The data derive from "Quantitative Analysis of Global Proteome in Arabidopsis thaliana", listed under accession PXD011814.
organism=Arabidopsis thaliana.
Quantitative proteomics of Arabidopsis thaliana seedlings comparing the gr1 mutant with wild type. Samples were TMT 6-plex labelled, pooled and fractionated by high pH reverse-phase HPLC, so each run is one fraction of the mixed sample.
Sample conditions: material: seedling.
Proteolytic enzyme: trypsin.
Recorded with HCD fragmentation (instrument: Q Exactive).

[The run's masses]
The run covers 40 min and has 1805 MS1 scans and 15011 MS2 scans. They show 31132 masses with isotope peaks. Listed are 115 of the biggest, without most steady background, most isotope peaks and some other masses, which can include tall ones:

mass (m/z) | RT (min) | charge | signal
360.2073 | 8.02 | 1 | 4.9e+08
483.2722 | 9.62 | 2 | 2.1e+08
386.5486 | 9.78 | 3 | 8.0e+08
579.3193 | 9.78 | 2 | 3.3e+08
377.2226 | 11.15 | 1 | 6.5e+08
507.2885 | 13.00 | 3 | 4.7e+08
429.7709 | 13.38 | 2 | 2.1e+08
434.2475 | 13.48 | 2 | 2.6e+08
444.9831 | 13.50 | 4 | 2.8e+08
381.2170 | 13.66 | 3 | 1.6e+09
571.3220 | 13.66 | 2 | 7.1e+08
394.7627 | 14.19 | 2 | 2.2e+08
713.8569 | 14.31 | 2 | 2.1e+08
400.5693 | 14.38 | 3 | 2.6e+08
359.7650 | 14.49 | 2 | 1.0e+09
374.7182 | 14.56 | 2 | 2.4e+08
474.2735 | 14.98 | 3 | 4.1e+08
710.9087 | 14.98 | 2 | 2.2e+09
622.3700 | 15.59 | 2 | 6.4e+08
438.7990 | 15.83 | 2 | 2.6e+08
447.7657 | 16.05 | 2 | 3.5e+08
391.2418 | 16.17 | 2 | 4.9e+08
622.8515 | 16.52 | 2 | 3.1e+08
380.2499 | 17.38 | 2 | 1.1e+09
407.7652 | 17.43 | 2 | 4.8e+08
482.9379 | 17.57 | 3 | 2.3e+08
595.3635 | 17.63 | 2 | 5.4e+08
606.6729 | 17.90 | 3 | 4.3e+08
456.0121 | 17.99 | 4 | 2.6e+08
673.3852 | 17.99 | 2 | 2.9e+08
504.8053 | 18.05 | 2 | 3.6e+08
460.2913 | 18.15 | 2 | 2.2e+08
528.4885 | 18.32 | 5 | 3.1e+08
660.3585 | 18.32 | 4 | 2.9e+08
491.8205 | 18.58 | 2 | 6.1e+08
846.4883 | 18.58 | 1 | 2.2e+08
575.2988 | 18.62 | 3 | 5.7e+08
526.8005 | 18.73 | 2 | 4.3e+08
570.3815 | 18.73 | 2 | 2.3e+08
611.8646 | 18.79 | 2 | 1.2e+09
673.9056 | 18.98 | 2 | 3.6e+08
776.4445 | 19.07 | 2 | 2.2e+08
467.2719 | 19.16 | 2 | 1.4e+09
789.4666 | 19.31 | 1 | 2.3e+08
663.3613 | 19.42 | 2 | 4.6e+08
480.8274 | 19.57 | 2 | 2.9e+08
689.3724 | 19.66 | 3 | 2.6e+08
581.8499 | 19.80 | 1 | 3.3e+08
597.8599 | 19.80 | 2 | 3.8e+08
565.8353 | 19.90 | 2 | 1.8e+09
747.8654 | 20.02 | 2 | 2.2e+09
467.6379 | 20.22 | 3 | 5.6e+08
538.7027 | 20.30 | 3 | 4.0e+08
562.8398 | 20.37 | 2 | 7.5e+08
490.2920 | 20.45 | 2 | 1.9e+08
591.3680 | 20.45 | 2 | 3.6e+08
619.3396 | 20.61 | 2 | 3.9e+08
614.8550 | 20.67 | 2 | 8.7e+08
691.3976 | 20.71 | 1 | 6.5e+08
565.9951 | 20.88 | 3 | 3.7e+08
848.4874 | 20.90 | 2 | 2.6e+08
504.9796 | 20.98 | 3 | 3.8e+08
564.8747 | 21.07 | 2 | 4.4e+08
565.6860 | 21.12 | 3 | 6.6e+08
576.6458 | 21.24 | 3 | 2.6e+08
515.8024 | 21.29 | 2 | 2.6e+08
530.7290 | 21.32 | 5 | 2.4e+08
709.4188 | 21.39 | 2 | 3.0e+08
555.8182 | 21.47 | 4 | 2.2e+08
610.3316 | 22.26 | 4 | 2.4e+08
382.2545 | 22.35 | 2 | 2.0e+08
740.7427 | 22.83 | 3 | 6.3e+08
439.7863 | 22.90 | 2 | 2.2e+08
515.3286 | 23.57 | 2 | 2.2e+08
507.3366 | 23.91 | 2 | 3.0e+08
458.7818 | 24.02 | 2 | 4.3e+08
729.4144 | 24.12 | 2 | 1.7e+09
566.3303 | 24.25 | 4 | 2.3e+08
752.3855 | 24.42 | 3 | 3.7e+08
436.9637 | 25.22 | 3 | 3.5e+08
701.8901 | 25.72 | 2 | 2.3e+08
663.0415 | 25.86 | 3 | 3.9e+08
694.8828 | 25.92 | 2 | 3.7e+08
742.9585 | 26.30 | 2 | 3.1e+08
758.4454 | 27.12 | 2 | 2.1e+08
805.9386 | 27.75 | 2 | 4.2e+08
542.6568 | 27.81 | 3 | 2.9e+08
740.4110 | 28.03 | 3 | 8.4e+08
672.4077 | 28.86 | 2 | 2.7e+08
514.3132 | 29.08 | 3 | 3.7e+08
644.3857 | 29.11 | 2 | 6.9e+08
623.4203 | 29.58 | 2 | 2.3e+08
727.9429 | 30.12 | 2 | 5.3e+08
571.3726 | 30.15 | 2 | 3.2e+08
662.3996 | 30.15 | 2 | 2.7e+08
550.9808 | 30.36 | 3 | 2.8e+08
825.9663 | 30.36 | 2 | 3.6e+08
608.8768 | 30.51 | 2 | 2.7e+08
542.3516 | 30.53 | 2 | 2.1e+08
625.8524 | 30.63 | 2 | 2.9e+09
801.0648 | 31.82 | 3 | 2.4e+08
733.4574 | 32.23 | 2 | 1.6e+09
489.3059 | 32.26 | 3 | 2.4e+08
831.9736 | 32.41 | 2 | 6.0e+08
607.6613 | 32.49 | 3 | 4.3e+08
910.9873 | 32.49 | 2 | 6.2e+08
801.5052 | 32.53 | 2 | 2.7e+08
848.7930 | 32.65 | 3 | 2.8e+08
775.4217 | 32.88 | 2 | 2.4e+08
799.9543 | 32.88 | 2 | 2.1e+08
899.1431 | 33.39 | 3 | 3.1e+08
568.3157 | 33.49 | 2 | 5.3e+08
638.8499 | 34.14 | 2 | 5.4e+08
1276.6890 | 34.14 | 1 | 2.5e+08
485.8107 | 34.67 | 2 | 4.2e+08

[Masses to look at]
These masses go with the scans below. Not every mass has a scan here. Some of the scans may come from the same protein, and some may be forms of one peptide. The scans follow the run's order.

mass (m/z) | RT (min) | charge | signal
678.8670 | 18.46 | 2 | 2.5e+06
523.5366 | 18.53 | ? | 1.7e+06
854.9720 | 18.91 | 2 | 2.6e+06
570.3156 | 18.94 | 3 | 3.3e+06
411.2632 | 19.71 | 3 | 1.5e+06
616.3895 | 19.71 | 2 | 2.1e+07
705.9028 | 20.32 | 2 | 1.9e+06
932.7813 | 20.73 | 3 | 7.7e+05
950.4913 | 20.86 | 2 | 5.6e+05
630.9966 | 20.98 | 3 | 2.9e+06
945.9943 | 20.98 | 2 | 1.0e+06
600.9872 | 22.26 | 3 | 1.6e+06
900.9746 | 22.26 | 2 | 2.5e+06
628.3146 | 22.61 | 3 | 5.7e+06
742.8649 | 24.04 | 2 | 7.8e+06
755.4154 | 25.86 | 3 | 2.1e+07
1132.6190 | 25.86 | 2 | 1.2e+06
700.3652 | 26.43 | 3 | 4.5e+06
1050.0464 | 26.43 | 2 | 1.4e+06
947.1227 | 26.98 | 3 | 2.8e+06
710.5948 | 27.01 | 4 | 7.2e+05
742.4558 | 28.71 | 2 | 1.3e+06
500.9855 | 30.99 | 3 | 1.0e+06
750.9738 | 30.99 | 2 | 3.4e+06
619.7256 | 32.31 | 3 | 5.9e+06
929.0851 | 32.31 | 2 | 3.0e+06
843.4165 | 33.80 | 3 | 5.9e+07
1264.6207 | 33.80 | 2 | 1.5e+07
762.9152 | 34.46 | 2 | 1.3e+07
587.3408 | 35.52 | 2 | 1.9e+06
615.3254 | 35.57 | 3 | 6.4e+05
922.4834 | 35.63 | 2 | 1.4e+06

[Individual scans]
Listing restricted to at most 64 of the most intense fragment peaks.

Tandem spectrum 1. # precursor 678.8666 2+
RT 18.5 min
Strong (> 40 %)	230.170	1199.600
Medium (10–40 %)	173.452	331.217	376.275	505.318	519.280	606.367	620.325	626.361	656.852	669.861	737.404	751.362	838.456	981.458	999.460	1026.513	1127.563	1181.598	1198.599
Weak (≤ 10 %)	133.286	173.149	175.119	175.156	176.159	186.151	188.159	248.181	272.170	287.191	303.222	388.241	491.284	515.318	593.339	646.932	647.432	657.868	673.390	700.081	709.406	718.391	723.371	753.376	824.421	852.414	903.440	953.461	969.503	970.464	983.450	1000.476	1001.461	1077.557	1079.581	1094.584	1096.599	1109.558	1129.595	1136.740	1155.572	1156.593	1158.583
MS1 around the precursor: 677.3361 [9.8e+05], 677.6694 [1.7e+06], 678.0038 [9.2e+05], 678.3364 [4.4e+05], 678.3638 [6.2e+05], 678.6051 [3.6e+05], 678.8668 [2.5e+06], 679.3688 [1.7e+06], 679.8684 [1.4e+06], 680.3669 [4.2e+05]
Fragment assignments: whole tag at 230.170; a1 at 303.222; b1 at 331.217; y1 at 376.275; b2 at 388.241; a3 at 491.284; y2 at 505.318; b3 at 519.280; y3 at 606.367; b4 at 620.325; parent-18^2 at 669.861; a5 at 723.371; y4 at 737.404; b5 at 751.362; a6 at 824.421; y5 at 838.456; b6 at 852.414; a7 at 953.461; y6 at 969.503; b7 at 981.458; y7 at 1026.513
Candidates: {"(tmt)-TGMTMTEK(tmt)": "confident, 99%"}
Protein: 3-isopropylmalate dehydratase large subunit, chloroplastic (IIL1, Q94AR8)

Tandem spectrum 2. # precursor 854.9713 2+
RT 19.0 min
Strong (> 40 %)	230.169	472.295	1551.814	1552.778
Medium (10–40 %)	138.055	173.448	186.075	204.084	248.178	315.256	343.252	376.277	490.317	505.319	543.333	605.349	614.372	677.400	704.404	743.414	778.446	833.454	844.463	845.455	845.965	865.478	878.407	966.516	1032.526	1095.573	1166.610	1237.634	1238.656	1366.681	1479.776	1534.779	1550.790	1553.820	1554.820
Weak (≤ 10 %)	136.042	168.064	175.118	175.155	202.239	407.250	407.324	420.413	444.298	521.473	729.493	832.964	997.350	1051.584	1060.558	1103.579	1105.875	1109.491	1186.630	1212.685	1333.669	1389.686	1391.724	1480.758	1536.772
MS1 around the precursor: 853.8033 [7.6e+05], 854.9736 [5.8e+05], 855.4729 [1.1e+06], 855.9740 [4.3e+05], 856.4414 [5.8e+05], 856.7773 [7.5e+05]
Fragment assignments: whole tag at 230.169; a1 at 315.256; b1 at 343.252; y1 at 376.277; a2 at 444.298; b2 at 472.295; y2 at 505.319; b3 at 543.333; b4 at 614.372; y4 at 677.400; b5 at 743.414; y5 at 778.446; b6 at 844.463; parent-18^2 at 845.965; y6 at 865.478; y7 at 966.516; b8 at 1032.526; y8 at 1095.573; b9 at 1103.579; y9 at 1166.610; b10-18 at 1186.630; y10 at 1237.634; b11 at 1333.669; y11 at 1366.681
Candidates: {"(tmt)-LEAAETSTATEK(tmt)": "confident, 99%"}
Protein: PPPDE putative thiol peptidase family protein (T1B9.26, Q9SFT9)

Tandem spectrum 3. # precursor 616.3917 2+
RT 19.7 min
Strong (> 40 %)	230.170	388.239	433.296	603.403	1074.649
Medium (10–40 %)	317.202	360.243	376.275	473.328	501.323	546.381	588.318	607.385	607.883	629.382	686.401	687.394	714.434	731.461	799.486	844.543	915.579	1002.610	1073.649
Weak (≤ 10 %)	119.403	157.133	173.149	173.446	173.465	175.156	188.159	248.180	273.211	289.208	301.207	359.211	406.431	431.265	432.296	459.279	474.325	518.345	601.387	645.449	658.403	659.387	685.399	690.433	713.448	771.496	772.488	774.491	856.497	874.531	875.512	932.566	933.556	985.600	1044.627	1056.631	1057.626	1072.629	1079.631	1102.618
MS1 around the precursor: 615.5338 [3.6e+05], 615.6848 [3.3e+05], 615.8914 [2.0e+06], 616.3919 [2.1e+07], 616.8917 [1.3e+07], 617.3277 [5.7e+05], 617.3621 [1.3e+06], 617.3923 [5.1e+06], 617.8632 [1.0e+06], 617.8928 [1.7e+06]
Fragment assignments: whole tag at 230.170; a1 at 289.208; b1 at 317.202; a2 at 360.243; y1 at 376.275; b2 at 388.239; y2 at 433.296; a3 at 473.328; b3 at 501.323; y3 at 546.381; a4 at 601.387; y4 at 603.403; parent-18^2 at 607.385; parent-17^2 at 607.883; b4 at 629.382; a5 at 658.403; b5 at 686.401; y5-17 at 714.434; y5 at 731.461; a6 at 771.496; b6 at 799.486; y6 at 844.543; y7 at 915.579
Candidates: {"(tmt)-SAIQGIGK(tmt)": "confident, 99%"}
Protein: Adenylosuccinate lyase (At4g18440, Q8RY94)

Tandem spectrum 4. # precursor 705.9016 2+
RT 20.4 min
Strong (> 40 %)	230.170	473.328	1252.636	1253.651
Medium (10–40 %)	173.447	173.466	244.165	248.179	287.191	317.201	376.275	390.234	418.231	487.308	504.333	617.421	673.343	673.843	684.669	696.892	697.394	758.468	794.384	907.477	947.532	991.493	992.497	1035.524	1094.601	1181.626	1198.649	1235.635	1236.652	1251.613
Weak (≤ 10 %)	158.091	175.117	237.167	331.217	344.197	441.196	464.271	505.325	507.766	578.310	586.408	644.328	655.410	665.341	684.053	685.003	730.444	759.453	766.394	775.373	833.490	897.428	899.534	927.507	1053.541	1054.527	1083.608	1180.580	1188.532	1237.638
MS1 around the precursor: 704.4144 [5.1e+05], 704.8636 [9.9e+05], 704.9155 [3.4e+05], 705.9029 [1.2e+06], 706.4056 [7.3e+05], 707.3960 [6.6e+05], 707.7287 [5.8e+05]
Fragment assignments: whole tag at 230.170; b1 at 317.201; y1 at 376.275; b2 at 464.271; y2-17 at 487.308; y2 at 504.333; b3 at 578.310; y3 at 617.421; b4 at 665.341; parent-18^2 at 696.892; parent-17^2 at 697.394; a5 at 766.394; b5 at 794.384; y5 at 833.490; b6 at 907.477; y6 at 947.532; b7 at 1035.524; y7 at 1094.601
Candidates: {"(tmt)-SFNSEIQK(tmt)": "confident, 99%"}
Protein: Probable acyl-activating enzyme 17, peroxisomal (AAE17, F4KBF3)

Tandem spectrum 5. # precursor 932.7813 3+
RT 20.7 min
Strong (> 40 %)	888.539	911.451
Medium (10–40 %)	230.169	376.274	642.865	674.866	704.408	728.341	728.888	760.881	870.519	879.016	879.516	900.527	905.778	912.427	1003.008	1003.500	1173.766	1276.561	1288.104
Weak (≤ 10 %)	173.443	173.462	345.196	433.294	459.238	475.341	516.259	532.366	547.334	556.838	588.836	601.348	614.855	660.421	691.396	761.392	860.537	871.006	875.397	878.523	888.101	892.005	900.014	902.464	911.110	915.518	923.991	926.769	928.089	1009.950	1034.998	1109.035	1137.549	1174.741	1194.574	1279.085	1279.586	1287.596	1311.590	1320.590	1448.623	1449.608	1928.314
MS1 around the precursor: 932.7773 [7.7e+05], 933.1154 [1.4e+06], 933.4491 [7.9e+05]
Fragment assignments: whole tag at 230.169; b1 at 345.196; y1 at 376.274; b2 at 459.238; b3 at 516.259; y3 at 547.334; y8-64^2 at 556.838; y8^2 at 588.836; y10-64^2 at 642.865; y4 at 660.421; y10^2 at 674.866; b5 at 728.341; y12-64^2 at 728.888; y12^2 at 760.881; b6 at 875.397; parent-18^3 at 926.769; y18^2 at 1034.998; b11 at 1276.561; b13 at 1448.623
Candidates: {"(tmt)-DNGPDFGAASDGDGDRNM(ox)VLGNK(tmt)": "confident, 99%"}
Protein: Phosphoglucomutase, chloroplastic (PGMP, Q9SCY0)

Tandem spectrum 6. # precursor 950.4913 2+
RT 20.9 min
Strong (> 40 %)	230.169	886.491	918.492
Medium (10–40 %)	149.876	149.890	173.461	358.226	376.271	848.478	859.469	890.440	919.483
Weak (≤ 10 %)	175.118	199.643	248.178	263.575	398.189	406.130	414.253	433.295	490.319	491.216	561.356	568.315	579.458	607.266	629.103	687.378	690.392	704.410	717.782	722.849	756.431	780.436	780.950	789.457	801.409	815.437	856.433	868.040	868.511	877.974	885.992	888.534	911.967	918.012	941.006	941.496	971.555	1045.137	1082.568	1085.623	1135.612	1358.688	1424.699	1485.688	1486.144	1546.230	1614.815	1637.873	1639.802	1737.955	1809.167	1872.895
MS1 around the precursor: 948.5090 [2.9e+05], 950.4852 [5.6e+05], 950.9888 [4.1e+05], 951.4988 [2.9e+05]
Fragment assignments: whole tag at 230.169; y1 at 376.271; b2-64 at 414.253; y2 at 433.295; y3 at 490.319; y4 at 561.356; y5 at 690.392; y6 at 789.457; b5-64 at 801.409; y7 at 888.534; parent-64^2 at 918.492; parent-18^2 at 941.496
Candidates: {"(tmt)-M(ox)TLC(cam)NM(ox)VVEAGGK(tmt)": "probable, 90%"}
Protein: 3-isopropylmalate dehydratase large subunit, chloroplastic (IIL1, Q94AR8)

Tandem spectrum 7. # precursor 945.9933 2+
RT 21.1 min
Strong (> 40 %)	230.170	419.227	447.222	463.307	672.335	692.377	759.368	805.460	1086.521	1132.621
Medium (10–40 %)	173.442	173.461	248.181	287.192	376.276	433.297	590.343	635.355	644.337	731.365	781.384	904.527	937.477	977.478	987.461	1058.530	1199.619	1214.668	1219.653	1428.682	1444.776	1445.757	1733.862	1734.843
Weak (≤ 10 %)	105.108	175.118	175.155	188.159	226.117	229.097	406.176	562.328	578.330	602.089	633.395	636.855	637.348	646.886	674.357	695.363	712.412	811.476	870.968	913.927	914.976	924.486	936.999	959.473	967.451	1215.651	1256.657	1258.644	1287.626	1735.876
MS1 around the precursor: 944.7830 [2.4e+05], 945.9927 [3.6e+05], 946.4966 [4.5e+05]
Fragment assignments: int PQ at 226.117; whole tag at 230.170; b1 at 287.192; y1 at 376.276; a2 at 419.227; b2 at 447.222; y2 at 463.307; y3 at 578.330; y4 at 635.355; a4 at 644.337; b4 at 672.335; y11^2 at 674.357; y5 at 692.377; a5 at 731.365; b5 at 759.368; y6 at 805.460; y7 at 904.527; parent-18^2 at 936.999; parent-17^2 at 937.477; b7 at 987.461; a8 at 1058.530; b8 at 1086.521; y9 at 1132.621; b9 at 1199.619; y10 at 1219.653; b12 at 1428.682; y12 at 1444.776
Candidates: {"(tmt)-GC(cam)PQSPMVIGGDSK(tmt)": "confident, 99%"}
Protein: hypothetical protein (AT9943_LOCUS17657, A0A7G2F3V5)

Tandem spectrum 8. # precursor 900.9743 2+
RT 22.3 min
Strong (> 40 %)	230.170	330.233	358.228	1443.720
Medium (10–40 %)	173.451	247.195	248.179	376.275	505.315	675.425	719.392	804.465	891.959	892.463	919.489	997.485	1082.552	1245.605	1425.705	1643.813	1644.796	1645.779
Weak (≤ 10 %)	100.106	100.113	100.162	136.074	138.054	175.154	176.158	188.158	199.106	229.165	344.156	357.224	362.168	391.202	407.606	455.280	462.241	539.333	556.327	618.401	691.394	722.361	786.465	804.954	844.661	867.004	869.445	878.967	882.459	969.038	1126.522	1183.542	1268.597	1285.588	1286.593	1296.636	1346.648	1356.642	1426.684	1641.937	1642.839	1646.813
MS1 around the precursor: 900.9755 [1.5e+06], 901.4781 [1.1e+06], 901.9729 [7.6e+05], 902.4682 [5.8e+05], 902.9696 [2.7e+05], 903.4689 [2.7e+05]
Fragment assignments: immonium Y at 136.074; int PT at 199.106; whole tag at 230.170; a1 at 330.233; b1 at 358.228; int PTY at 362.168; y1 at 376.275; b2 at 455.280; y2 at 505.315; b3 at 556.327; y3 at 618.401; y4 at 675.425; a4 at 691.394; b4 at 719.392; y10^2 at 722.361; y5 at 804.465; b5 at 882.459; parent-18^2 at 891.959; parent-17^2 at 892.463; y6 at 919.489; b6 at 997.485; y7 at 1082.552; b7 at 1126.522; b8 at 1183.542; y8 at 1245.605; b9 at 1296.636; y10-18 at 1425.705; y10-17 at 1426.684; y10 at 1443.720
Candidates: {"(tmt)-QPTYYDEGLEK(tmt)": "confident, 99%"}
Protein: hypothetical protein (AT9943_LOCUS19327, A0A7G2FF25)

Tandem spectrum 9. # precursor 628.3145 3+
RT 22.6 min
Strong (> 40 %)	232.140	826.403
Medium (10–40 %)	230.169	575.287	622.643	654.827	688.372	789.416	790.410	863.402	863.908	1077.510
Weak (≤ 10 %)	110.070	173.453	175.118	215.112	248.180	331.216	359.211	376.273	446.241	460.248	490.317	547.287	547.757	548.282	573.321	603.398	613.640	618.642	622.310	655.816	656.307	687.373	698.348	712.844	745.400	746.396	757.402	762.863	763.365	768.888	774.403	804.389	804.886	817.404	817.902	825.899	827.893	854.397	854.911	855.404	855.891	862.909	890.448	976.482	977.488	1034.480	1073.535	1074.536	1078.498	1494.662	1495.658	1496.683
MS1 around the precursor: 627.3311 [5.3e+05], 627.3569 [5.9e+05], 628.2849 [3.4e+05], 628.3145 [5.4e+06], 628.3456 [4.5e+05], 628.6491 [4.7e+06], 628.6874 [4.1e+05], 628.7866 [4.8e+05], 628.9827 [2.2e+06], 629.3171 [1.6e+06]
Fragment assignments: none
Candidates: no reliable match

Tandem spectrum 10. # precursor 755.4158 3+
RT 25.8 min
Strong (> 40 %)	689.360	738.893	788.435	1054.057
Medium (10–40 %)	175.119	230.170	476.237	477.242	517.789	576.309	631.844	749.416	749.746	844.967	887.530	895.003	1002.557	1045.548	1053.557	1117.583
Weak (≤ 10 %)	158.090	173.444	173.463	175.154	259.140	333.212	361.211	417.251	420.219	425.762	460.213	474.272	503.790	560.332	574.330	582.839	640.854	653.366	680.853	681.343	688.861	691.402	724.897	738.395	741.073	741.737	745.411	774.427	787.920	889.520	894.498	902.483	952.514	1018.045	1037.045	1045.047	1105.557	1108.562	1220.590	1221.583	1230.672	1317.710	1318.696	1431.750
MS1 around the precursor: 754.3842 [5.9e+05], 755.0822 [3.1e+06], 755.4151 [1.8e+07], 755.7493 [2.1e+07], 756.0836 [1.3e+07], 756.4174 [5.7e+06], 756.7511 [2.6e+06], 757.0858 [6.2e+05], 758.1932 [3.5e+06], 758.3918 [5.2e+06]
Fragment assignments: y1-17 at 158.090; y1 at 175.119; whole tag at 230.170; y2-17 at 259.140; a1 at 333.212; b1 at 361.211; b3^2 at 417.251; y4 at 420.219; y5-17 at 460.213; b4^2 at 474.272; b2 at 476.237; y5 at 477.242; b5^2 at 517.789; b6^2 at 574.330; y6 at 576.309; b7^2 at 631.844; b8^2 at 689.360; b9^2 at 738.893; parent-18^3 at 749.416; parent-17^3 at 749.746; b11^2 at 844.967; y9 at 887.530; b12^2 at 894.498; y15^2 at 895.003; y16^2 at 952.514; y10 at 1002.557; b16-17^2 at 1037.045; y11 at 1117.583; y12 at 1230.672; y13 at 1317.710; y14 at 1431.750
Candidates: {"(tmt)-MDK(tmt)NSIDDVVLVGGSTR": "confident, 99%"}
Protein: Heat shock 70 kDa protein 3 (HSP70-3, O65719)

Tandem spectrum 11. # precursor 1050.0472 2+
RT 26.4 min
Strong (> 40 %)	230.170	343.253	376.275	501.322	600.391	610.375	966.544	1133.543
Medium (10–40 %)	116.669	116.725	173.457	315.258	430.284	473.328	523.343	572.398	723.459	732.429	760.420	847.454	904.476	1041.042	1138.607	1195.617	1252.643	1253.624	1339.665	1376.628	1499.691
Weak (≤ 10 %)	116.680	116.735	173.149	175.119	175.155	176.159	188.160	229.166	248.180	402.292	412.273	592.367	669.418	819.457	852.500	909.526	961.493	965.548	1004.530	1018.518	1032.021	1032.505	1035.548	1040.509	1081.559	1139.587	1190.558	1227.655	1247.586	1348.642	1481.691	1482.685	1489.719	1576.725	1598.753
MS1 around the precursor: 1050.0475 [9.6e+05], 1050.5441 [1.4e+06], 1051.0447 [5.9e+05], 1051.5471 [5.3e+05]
Fragment assignments: whole tag at 230.170; a1 at 315.258; b1 at 343.253; y1 at 376.275; a2 at 402.292; b2-18 at 412.273; b2 at 430.284; a3 at 473.328; b3 at 501.322; y2 at 523.343; a4 at 572.398; y3-18 at 592.367; b4 at 600.391; y3 at 610.375; y4 at 723.459; a5 at 732.429; b5 at 760.420; a6 at 819.457; b6 at 847.454; y5 at 852.500; b7 at 904.476; y6 at 909.526; b8 at 961.493; y7 at 966.544; b9 at 1018.518; parent-18^2 at 1041.042; y8 at 1081.559; b10 at 1133.543; b11 at 1190.558; y10 at 1195.617; b12 at 1247.586; y11 at 1252.643; y12 at 1339.665; a13 at 1348.642; b13 at 1376.628; y13-18 at 1481.691; y13-17 at 1482.685; b14 at 1489.719; y13 at 1499.691; b15 at 1576.725; y14 at 1598.753
Candidates: {"(tmt)-LSAVC(cam)SGGGDGGEISFK(tmt)": "confident, 99%"}
Protein: Gb|AAD14519.1 (At5g09620, Q9LXC6)

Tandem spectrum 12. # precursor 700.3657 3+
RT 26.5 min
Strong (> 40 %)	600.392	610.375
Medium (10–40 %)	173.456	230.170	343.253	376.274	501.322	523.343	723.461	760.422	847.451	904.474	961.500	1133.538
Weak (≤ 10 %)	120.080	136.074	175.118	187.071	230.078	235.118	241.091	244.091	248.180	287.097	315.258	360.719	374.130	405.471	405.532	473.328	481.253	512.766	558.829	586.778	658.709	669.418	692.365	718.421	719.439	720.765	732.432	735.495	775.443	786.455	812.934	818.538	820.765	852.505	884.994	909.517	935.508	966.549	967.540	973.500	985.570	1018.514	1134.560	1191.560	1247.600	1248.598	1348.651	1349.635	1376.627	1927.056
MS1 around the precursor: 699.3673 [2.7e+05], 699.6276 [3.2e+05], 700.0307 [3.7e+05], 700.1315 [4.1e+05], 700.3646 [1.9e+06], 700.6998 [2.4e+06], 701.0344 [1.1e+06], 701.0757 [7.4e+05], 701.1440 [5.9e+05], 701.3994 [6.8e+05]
Same neutral mass as scan 11, in a different charge state and at about the same time. The peaks in common include that scan's b13, y1, y2, y3, y4, y5, y6 and y7.
Fragment assignments: immonium F at 120.080; int GE at 187.071; int GGD at 230.078; whole tag at 230.170; int GGE at 244.091; int GGGD at 287.097; a1 at 315.258; b1 at 343.253; y1 at 376.274; a3 at 473.328; b3 at 501.322; y2 at 523.343; b4 at 600.392; y3 at 610.375; y4 at 723.461; b5 at 760.422; b6 at 847.451; y5 at 852.505; b7 at 904.474; y6 at 909.517; b8 at 961.500; y7 at 966.549; b9 at 1018.514; b10 at 1133.538; b12 at 1247.600; b12 isotope at 1248.598; b13 at 1376.627
Candidates: {"(tmt)-LSAVC(cam)SGGGDGGEISFK(tmt)": "confident, 99%"}
Protein: Gb|AAD14519.1 (At5g09620, Q9LXC6)

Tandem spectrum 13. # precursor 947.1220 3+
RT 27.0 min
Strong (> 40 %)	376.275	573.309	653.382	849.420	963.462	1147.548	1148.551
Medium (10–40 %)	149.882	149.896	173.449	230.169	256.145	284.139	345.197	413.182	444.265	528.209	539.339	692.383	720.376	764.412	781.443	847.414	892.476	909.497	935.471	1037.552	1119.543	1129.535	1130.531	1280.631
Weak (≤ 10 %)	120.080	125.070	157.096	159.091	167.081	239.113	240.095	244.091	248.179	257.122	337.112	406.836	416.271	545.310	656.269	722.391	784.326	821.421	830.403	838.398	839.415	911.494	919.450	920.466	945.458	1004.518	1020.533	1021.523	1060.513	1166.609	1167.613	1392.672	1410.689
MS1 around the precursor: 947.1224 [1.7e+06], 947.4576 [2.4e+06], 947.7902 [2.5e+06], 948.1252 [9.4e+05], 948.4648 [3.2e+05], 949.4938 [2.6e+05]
Fragment assignments: immonium F at 120.080; immonium W at 159.091; whole tag at 230.169; int EN at 244.091; int PW-28 at 256.145; int QQ at 257.122; int PW at 284.139; b1 at 345.197; y1 at 376.275; int PWE at 413.182; a2 at 416.271; b2 at 444.265; int PWED at 528.209; y2 at 539.339; a3 at 545.310; b3 at 573.309; y3 at 653.382; int PWEDQ at 656.269; a4 at 692.383; b4 at 720.376; y4-17 at 764.412; y4 at 781.443; int PWEDQQ at 784.326; a5 at 821.421; y11-17^2 at 838.398; b5 at 849.420; y5-17 at 892.476; y5 at 909.497; a6 at 935.471; b6-18 at 945.458; b6 at 963.462; y6-17 at 1020.533; y6 at 1037.552; b7 at 1060.513; b8-18 at 1129.535; b8 at 1147.548; b8 isotope at 1148.551; y8 at 1280.631
Candidates: {"(tmt)-DVEFENPSPWEDQQQQNYK(tmt)": "confident, 99%"}
Protein: Gb|AAD14519.1 (At5g09620, Q9LXC6)

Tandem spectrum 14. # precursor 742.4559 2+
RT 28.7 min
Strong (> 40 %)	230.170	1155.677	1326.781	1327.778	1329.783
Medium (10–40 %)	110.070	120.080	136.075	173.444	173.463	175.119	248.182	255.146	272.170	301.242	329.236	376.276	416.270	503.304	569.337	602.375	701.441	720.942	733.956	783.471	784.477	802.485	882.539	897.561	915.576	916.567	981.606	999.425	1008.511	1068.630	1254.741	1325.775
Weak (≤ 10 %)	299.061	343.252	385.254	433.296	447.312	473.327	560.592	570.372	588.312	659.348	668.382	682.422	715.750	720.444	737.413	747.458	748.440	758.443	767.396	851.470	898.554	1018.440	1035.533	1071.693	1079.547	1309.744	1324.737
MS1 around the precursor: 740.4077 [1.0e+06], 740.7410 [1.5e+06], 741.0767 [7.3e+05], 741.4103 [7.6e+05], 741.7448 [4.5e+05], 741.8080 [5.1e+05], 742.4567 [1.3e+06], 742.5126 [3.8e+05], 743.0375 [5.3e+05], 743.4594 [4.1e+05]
Fragment assignments: y1 at 175.119; whole tag at 230.170; y2-17 at 255.146; y2 at 272.170; a1 at 301.242; b1 at 329.236; y3 at 385.254; b2 at 416.270; b3 at 503.304; y5 at 569.337; b4 at 602.375; y6 at 682.422; b5 at 701.441; parent-17^2 at 733.956; y7 at 783.471; b6-18 at 784.477; b6 at 802.485; y8 at 882.539; b7-18 at 897.561; b7 at 915.576; y9 at 981.606; y10 at 1068.630; y11 at 1155.677
Candidates: {"(tmt)-VSSVVTLPSLPR": "confident, 99%"}
Protein: Probable acyl-activating enzyme 17, peroxisomal (AAE17, F4KBF3)

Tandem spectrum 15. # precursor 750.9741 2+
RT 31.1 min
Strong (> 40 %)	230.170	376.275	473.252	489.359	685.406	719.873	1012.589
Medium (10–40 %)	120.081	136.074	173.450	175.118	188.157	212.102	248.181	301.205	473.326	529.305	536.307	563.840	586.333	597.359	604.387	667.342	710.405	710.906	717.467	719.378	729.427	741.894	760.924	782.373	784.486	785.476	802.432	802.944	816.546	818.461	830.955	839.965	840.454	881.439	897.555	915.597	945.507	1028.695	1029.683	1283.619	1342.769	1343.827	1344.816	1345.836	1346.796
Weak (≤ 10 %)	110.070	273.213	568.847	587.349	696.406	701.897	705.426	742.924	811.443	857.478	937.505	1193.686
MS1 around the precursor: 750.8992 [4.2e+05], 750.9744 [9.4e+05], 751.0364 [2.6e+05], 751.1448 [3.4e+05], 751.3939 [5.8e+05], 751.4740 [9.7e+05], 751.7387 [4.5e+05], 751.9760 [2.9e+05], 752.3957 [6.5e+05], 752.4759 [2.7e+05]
Fragment assignments: whole tag at 230.170; a1 at 273.213; b1 at 301.205; y1 at 376.275; b3 at 473.252; y2 at 489.359; y8-17^2 at 563.840; b4 at 586.333; y3-17 at 587.349; y3 at 604.387; b5 at 685.406; y4 at 717.467; b6 at 784.486; y5 at 816.546; b7 at 897.555; y6 at 915.597; b8 at 1012.589; y7 at 1028.695
Candidates: {"(tmt)-AGDLVVIDLK(tmt)": "confident, 99%"}
Protein: Peptidyl-prolyl cis-trans isomerase FKBP17-2, chloroplastic (FKBP17-2, Q9LDY5)

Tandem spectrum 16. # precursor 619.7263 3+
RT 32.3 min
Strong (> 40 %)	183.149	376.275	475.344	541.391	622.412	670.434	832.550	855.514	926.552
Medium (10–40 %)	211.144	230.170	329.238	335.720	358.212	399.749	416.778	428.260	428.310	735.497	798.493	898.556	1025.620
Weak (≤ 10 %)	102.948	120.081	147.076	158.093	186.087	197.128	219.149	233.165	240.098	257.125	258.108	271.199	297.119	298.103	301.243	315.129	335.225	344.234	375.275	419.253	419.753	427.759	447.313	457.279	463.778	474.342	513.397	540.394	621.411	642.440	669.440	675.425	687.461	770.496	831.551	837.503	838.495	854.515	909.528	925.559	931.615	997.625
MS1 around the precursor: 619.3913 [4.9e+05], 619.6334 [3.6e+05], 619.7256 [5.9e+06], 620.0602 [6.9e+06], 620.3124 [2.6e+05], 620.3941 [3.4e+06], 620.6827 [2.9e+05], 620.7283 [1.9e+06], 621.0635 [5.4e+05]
Fragment assignments: immonium F at 120.081; int QG-28 at 158.093; int PI-28 at 183.149; int QG at 186.087; int VP at 197.128; int PI at 211.144; whole tag at 230.170; int EQ-18 at 240.098; int QGA at 257.125; int EQ at 258.108; int EQG-18 at 297.119; a1 at 301.243; int EQG at 315.129; b1 at 329.238; int PIF at 358.212; y1 at 376.275; y5^2 at 416.778; b2 at 428.310; int VPIF at 457.279; y2 at 475.344; a3 at 513.397; b3 at 541.391; y3 at 622.412; a4 at 642.440; b4 at 670.434; y4 at 735.497; a5 at 770.496; b5 at 798.493; y5 at 832.550; b6-18 at 837.503; b6-17 at 838.495; b6 at 855.514; a7 at 898.556; b7-17 at 909.528; b7 at 926.552; y6 at 931.615; a8 at 997.625; b8 at 1025.620
Candidates: {"(tmt)-VVIEQGAVPIFVK(tmt)": "confident, 99%"}
Protein: Importin subunit alpha-4 (IMPA4, O80480)

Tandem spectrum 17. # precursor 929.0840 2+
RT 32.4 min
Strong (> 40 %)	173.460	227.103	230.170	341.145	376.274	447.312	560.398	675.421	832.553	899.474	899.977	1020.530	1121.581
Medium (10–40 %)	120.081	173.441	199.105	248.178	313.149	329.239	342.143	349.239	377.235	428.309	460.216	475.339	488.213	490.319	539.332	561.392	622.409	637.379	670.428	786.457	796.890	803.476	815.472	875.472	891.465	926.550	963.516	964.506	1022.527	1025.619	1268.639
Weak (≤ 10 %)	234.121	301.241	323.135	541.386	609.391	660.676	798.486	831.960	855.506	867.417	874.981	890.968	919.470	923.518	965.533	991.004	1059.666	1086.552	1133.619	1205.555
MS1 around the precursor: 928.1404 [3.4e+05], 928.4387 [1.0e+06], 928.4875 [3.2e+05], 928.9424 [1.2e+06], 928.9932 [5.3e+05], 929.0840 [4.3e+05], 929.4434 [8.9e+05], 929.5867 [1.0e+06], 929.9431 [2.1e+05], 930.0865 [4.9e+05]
Same neutral mass as scan 16, at another charge and at about the same time. Recurring here: that scan's b5, b6, b7, b8, y1, y2, y3 and y5.
Fragment assignments: immonium F at 120.081; whole tag at 230.170; a1 at 301.241; b1 at 329.239; y1 at 376.274; b2 at 428.309; y2 at 475.339; b3 at 541.386; y3 at 622.409; b4 at 670.428; b5 at 798.486; y5 at 832.553; b6 at 855.506; b7 at 926.550; b8 at 1025.619; y8 at 1059.666
Candidates: {"(tmt)-VVIEQGAVPIFVK(tmt)": "confident, 99%"}
Protein: Importin subunit alpha-4 (IMPA4, O80480)

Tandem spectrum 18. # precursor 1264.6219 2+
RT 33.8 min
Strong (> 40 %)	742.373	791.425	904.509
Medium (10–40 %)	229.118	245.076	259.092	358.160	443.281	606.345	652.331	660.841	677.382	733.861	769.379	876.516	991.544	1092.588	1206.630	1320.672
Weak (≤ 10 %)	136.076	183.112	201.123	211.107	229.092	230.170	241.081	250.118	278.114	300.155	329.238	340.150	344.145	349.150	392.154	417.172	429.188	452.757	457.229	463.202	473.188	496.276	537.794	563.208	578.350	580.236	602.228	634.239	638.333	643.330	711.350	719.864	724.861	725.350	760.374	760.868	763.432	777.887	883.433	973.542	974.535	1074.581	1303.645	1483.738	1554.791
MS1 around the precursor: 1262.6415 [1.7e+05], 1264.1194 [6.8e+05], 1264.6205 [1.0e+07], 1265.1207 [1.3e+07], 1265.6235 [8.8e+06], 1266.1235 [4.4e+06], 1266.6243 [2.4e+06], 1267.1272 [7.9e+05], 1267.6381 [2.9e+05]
Fragment assignments: immonium Y at 136.076; int IS-18 at 183.112; int IS at 201.123; int NN at 229.092; int LD at 229.118; whole tag at 230.170; int EE-18 at 241.081; int DE at 245.076; int NY-28 at 250.118; int EE at 259.092; int NY at 278.114; int ALD at 300.155; b1 at 329.238; int LDE-18 at 340.150; int DEV at 344.145; int NYA at 349.150; int LDE at 358.160; int NNY at 392.154; int STNN at 417.172; b2 at 443.281; int LDEV at 457.229; int DEVE at 473.188; a3 at 578.350; b3 at 606.345; b4 at 677.382; a5 at 763.432; b5 at 791.425; a6 at 876.516; b6 at 904.509; b7 at 991.544; b8-18 at 1074.581; b8 at 1092.588; b9 at 1206.630; b10-17 at 1303.645; b10 at 1320.672; b11 at 1483.738
Candidates: {"(tmt)-VNYANISTNNYALDEVEEVAA": "confident, 99%"}
Protein: Photosystem I reaction center subunit IV A, chloroplastic (PSAE1, Q9S831)

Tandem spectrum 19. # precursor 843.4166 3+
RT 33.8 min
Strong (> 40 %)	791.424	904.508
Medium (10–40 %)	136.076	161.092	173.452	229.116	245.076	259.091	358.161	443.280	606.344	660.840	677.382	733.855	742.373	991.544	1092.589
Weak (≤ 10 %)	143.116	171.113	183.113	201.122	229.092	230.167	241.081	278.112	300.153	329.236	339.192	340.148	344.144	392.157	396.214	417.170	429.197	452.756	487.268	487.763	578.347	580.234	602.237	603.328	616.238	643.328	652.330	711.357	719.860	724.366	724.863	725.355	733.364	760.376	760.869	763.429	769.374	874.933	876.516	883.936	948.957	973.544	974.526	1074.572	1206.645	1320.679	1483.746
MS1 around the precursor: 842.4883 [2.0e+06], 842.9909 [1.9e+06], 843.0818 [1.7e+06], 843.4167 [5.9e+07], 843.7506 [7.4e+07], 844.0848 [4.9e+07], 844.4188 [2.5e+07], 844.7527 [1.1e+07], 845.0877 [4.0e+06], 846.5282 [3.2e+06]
Same neutral mass as scan 18, at another charge and at about the same time. Recurring here: scan 18's b4, b5, b6, b7, b8, b9, b10 and b11.
Fragment assignments: immonium Y at 136.076; int VA-28 at 143.116; y2 at 161.092; int VA at 171.113; int IS-18 at 183.113; int IS at 201.122; int NN at 229.092; int LD at 229.116; int EE-18 at 241.081; int DE at 245.076; int EE at 259.091; int NY at 278.112; int ALD at 300.153; b1 at 329.236; int LDE-18 at 340.148; int DEV at 344.144; int LDE at 358.161; int NNY at 392.157; int STNN at 417.170; int ALDE at 429.197; b2 at 443.280; a3 at 578.347; b3 at 606.344; b4 at 677.382; a5 at 763.429; b5 at 791.424; a6 at 876.516; b6 at 904.508; b7-18 at 973.544; b7-17 at 974.526; b7 at 991.544; b8-18 at 1074.572; b8 at 1092.589; b9 at 1206.645; b10 at 1320.679; b11 at 1483.746
Candidates: {"(tmt)-VNYANISTNNYALDEVEEVAA": "confident, 99%"}
Protein: Photosystem I reaction center subunit IV A, chloroplastic (PSAE1, Q9S831)

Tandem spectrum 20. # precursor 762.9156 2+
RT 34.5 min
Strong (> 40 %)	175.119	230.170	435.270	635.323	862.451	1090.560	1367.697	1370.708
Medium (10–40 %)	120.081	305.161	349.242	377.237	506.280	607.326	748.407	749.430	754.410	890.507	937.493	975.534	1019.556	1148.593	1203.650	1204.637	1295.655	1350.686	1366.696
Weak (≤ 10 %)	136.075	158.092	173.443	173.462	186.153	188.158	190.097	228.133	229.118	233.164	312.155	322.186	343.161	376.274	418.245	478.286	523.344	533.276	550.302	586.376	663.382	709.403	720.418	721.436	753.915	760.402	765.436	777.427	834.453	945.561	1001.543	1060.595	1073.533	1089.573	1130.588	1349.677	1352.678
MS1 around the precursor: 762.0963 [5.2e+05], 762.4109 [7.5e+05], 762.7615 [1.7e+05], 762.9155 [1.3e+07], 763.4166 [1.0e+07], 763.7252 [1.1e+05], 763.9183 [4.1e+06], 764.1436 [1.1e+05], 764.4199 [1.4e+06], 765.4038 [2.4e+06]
Fragment assignments: immonium F at 120.081; y1-17 at 158.092; y1 at 175.119; int LN at 228.133; int ID at 229.118; whole tag at 230.170; y2-17 at 305.161; y2 at 322.186; int NID at 343.161; a1 at 349.242; b1 at 377.237; y3-17 at 418.245; y3 at 435.270; a2 at 478.286; b2 at 506.280; y4-17 at 533.276; y4 at 550.302; a3 at 607.326; b3 at 635.323; y5 at 663.382; b4 at 748.407; parent-18^2 at 753.915; y6-17 at 760.402; y6 at 777.427; a5 at 834.453; b5 at 862.451; y7 at 890.507; b6 at 975.534; y8-18 at 1001.543; y8 at 1019.556; b7-17 at 1073.533; b7 at 1090.560; y9-18 at 1130.588; y9 at 1148.593; b8 at 1203.650
Candidates: {"(tmt)-FEELNIDLFR": "confident, 99%"}
Protein: Heat shock 70 kDa protein 3 (HSP70-3, O65719)

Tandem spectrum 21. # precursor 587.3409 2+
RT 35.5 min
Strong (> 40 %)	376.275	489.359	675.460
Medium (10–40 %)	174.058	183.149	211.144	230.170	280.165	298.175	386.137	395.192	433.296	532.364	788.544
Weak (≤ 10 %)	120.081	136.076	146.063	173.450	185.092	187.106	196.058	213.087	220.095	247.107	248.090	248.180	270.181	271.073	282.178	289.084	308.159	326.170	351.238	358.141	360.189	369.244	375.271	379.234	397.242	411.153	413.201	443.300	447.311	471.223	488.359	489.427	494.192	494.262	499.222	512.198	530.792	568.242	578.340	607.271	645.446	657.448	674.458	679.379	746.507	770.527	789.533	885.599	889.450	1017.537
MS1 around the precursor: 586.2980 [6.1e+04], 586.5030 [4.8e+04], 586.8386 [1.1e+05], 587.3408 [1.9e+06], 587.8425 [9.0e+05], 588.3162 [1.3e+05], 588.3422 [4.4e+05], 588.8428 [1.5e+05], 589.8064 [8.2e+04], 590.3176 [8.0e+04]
Fragment assignments: a1 at 146.063; b1 at 174.058; int PL-28 at 183.149; int DP-28 at 185.092; int SV at 187.106; int PL at 211.144; int DP at 213.087; whole tag at 230.170; b2-18 at 271.073; int PLS-18 at 280.165; b2 at 289.084; int PLS at 298.175; int DPL at 326.170; a3 at 358.141; y1 at 376.275; b3 at 386.137; int PLSV at 397.242; int DPLS at 413.201; y6^2 at 443.300; a4 at 471.223; y2 at 489.359; b4 at 499.222; b5-18 at 568.242; parent-18^2 at 578.340; y4-18 at 657.448; y4 at 675.460; y5-18 at 770.527; y5 at 788.544; y6 at 885.599
Candidates: {"(ac)-MDPLSVLK(tmt)": "confident, 99%"}
Protein: Protein CDC73 homolog (CDC73, Q9LJ87)

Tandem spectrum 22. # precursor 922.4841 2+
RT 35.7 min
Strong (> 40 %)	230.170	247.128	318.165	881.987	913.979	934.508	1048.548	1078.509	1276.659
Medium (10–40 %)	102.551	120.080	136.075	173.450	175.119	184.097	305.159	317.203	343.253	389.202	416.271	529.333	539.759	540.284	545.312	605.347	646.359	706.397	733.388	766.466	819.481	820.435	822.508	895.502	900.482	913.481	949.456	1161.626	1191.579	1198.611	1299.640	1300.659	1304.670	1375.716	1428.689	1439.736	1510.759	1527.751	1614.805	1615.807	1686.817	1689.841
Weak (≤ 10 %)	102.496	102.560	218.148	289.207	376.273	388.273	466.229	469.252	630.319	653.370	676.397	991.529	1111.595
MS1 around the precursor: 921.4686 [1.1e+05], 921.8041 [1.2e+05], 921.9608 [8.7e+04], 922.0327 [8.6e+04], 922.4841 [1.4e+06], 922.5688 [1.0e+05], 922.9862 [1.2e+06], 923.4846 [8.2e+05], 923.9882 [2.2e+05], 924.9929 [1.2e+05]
Fragment assignments: immonium F at 120.080; y1 at 175.119; whole tag at 230.170; a1 at 289.207; y2-17 at 305.159; b1 at 317.203; a2 at 388.273; b2 at 416.271; y3 at 469.252; y4 at 540.284; b3 at 545.312; b4 at 646.359; y5 at 653.370; b5 at 733.388; y6 at 766.466; b6 at 820.435; y7 at 895.502; parent-18^2 at 913.481; parent-17^2 at 913.979; b7 at 949.456; b8 at 1078.509; y9 at 1111.595; b9 at 1191.579; y10 at 1198.611; y11 at 1299.640; b10 at 1304.670; b11 at 1375.716; y12 at 1428.689; y13-17 at 1510.759; y13 at 1527.751
Candidates: {"(tmt)-SVETSSEEILAFFR": "confident, 99%"}
Protein: Pyruvate dehydrogenase E1 component subunit alpha-2, mitochondrial (IAR4, Q8H1Y0)

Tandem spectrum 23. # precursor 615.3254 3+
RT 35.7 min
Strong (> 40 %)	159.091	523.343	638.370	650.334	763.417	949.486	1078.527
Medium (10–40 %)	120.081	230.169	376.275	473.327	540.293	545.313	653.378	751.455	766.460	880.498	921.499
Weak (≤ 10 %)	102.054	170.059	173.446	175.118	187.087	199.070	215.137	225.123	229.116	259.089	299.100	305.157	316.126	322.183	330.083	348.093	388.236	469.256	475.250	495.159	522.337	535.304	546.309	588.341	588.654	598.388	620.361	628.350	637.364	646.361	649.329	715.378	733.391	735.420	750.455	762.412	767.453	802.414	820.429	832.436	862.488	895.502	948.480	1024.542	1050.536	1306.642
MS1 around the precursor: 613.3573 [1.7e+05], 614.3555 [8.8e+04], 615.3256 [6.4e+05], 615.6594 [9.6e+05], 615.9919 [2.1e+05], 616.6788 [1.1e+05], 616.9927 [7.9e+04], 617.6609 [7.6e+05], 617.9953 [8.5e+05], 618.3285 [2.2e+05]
Same neutral mass as scan 22, at another charge and at about the same time. Shared peaks include scan 22's b5, b6, y1, y3, y4, y5, y6 and y7.
Fragment assignments: immonium E at 102.054; immonium F at 120.081; y1 at 175.118; whole tag at 230.169; y2-17 at 305.157; y2 at 322.183; y3 at 469.256; y4 at 540.293; b3 at 545.313; b4-18 at 628.350; b4 at 646.361; y11^2 at 650.334; y5 at 653.378; b5-18 at 715.378; b5 at 733.391; y6 at 766.460; b6-18 at 802.414; b6 at 820.429; y7 at 895.502; y8 at 1024.542
Candidates: {"(tmt)-SVETSSEEILAFFR": "confident, 99%"}
Protein: Pyruvate dehydrogenase E1 component subunit alpha-2, mitochondrial (IAR4, Q8H1Y0)

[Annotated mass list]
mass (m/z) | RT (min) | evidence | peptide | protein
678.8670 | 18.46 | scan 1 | (tmt)-TGMTMTEK(tmt) | IIL1
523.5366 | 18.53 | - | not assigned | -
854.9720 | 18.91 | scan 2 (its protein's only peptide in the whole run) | (tmt)-LEAAETSTATEK(tmt) | T1B9.26 (rests on one peptide)
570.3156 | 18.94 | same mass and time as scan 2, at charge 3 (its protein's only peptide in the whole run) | (tmt)-LEAAETSTATEK(tmt) | T1B9.26 (rests on one peptide)
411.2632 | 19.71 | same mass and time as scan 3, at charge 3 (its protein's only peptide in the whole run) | (tmt)-SAIQGIGK(tmt) | Adenylosuccinate lyase (Q8RY94) (rests on one peptide)
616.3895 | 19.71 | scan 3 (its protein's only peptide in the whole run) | (tmt)-SAIQGIGK(tmt) | Adenylosuccinate lyase (Q8RY94) (rests on one peptide)
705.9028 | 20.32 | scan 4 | (tmt)-SFNSEIQK(tmt) | AAE17
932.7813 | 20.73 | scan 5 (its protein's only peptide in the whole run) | (tmt)-DNGPDFGAASDGDGDRNM(ox)VLGNK(tmt) | PGMP (rests on one peptide)
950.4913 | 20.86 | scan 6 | (tmt)-M(ox)TLC(cam)NM(ox)VVEAGGK(tmt) | IIL1
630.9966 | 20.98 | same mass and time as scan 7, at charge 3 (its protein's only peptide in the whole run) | (tmt)-GC(cam)PQSPMVIGGDSK(tmt) | hypothetical protein (A0A7G2F3V5) (rests on one peptide)
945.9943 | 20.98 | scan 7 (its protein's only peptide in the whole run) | (tmt)-GC(cam)PQSPMVIGGDSK(tmt) | hypothetical protein (A0A7G2F3V5) (rests on one peptide)
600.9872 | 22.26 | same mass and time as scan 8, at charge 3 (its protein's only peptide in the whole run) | (tmt)-QPTYYDEGLEK(tmt) | hypothetical protein (A0A7G2FF25) (rests on one peptide)
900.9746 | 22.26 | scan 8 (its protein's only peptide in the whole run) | (tmt)-QPTYYDEGLEK(tmt) | hypothetical protein (A0A7G2FF25) (rests on one peptide)
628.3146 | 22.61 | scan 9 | not assigned | -
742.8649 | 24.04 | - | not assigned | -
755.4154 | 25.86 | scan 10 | (tmt)-MDK(tmt)NSIDDVVLVGGSTR | HSP70-3
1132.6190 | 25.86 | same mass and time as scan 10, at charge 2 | (tmt)-MDK(tmt)NSIDDVVLVGGSTR | HSP70-3
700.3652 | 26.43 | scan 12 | (tmt)-LSAVC(cam)SGGGDGGEISFK(tmt) | Gb|AAD14519.1 (Q9LXC6)
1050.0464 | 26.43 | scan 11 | (tmt)-LSAVC(cam)SGGGDGGEISFK(tmt) | Gb|AAD14519.1 (Q9LXC6)
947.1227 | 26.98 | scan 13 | (tmt)-DVEFENPSPWEDQQQQNYK(tmt) | Gb|AAD14519.1 (Q9LXC6)
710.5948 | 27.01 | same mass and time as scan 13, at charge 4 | (tmt)-DVEFENPSPWEDQQQQNYK(tmt) | Gb|AAD14519.1 (Q9LXC6)
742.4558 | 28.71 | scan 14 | (tmt)-VSSVVTLPSLPR | AAE17
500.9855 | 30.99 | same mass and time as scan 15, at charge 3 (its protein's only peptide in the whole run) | (tmt)-AGDLVVIDLK(tmt) | FKBP17-2 (rests on one peptide)
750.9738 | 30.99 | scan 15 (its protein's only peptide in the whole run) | (tmt)-AGDLVVIDLK(tmt) | FKBP17-2 (rests on one peptide)
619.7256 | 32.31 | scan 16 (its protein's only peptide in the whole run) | (tmt)-VVIEQGAVPIFVK(tmt) | IMPA4 (rests on one peptide)
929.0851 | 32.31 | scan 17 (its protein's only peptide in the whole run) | (tmt)-VVIEQGAVPIFVK(tmt) | IMPA4 (rests on one peptide)
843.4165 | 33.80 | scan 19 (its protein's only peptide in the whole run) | (tmt)-VNYANISTNNYALDEVEEVAA | PSAE1 (rests on one peptide)
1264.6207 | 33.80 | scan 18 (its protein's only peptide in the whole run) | (tmt)-VNYANISTNNYALDEVEEVAA | PSAE1 (rests on one peptide)
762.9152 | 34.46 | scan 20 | (tmt)-FEELNIDLFR | HSP70-3
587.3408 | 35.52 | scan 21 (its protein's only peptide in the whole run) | (ac)-MDPLSVLK(tmt) | CDC73 (rests on one peptide)
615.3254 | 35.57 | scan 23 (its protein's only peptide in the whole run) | (tmt)-SVETSSEEILAFFR | IAR4 (rests on one peptide)
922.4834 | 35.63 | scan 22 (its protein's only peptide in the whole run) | (tmt)-SVETSSEEILAFFR | IAR4 (rests on one peptide)

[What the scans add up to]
- Scans 1 and 6: 2 peptides of 3-isopropylmalate dehydratase large subunit, chloroplastic (IIL1, Q94AR8). These scans cover residues 65-72 and 288-300 of its 509 residues.
- Scans 4 and 14: 2 peptides of Probable acyl-activating enzyme 17, peroxisomal (AAE17, F4KBF3). These scans cover residues 671-678 and 686-697 of its 721 residues.
- Scans 10 and 20: 2 peptides of Heat shock 70 kDa protein 3 (HSP70-3, O65719). These scans cover residues 308-317 and 332-348 of its 649 residues.
- Scans 11, 12 and 13: 2 peptides of Gb|AAD14519.1 (At5g09620, Q9LXC6). These scans cover residues 21-39 and 84-100 of its 531 residues.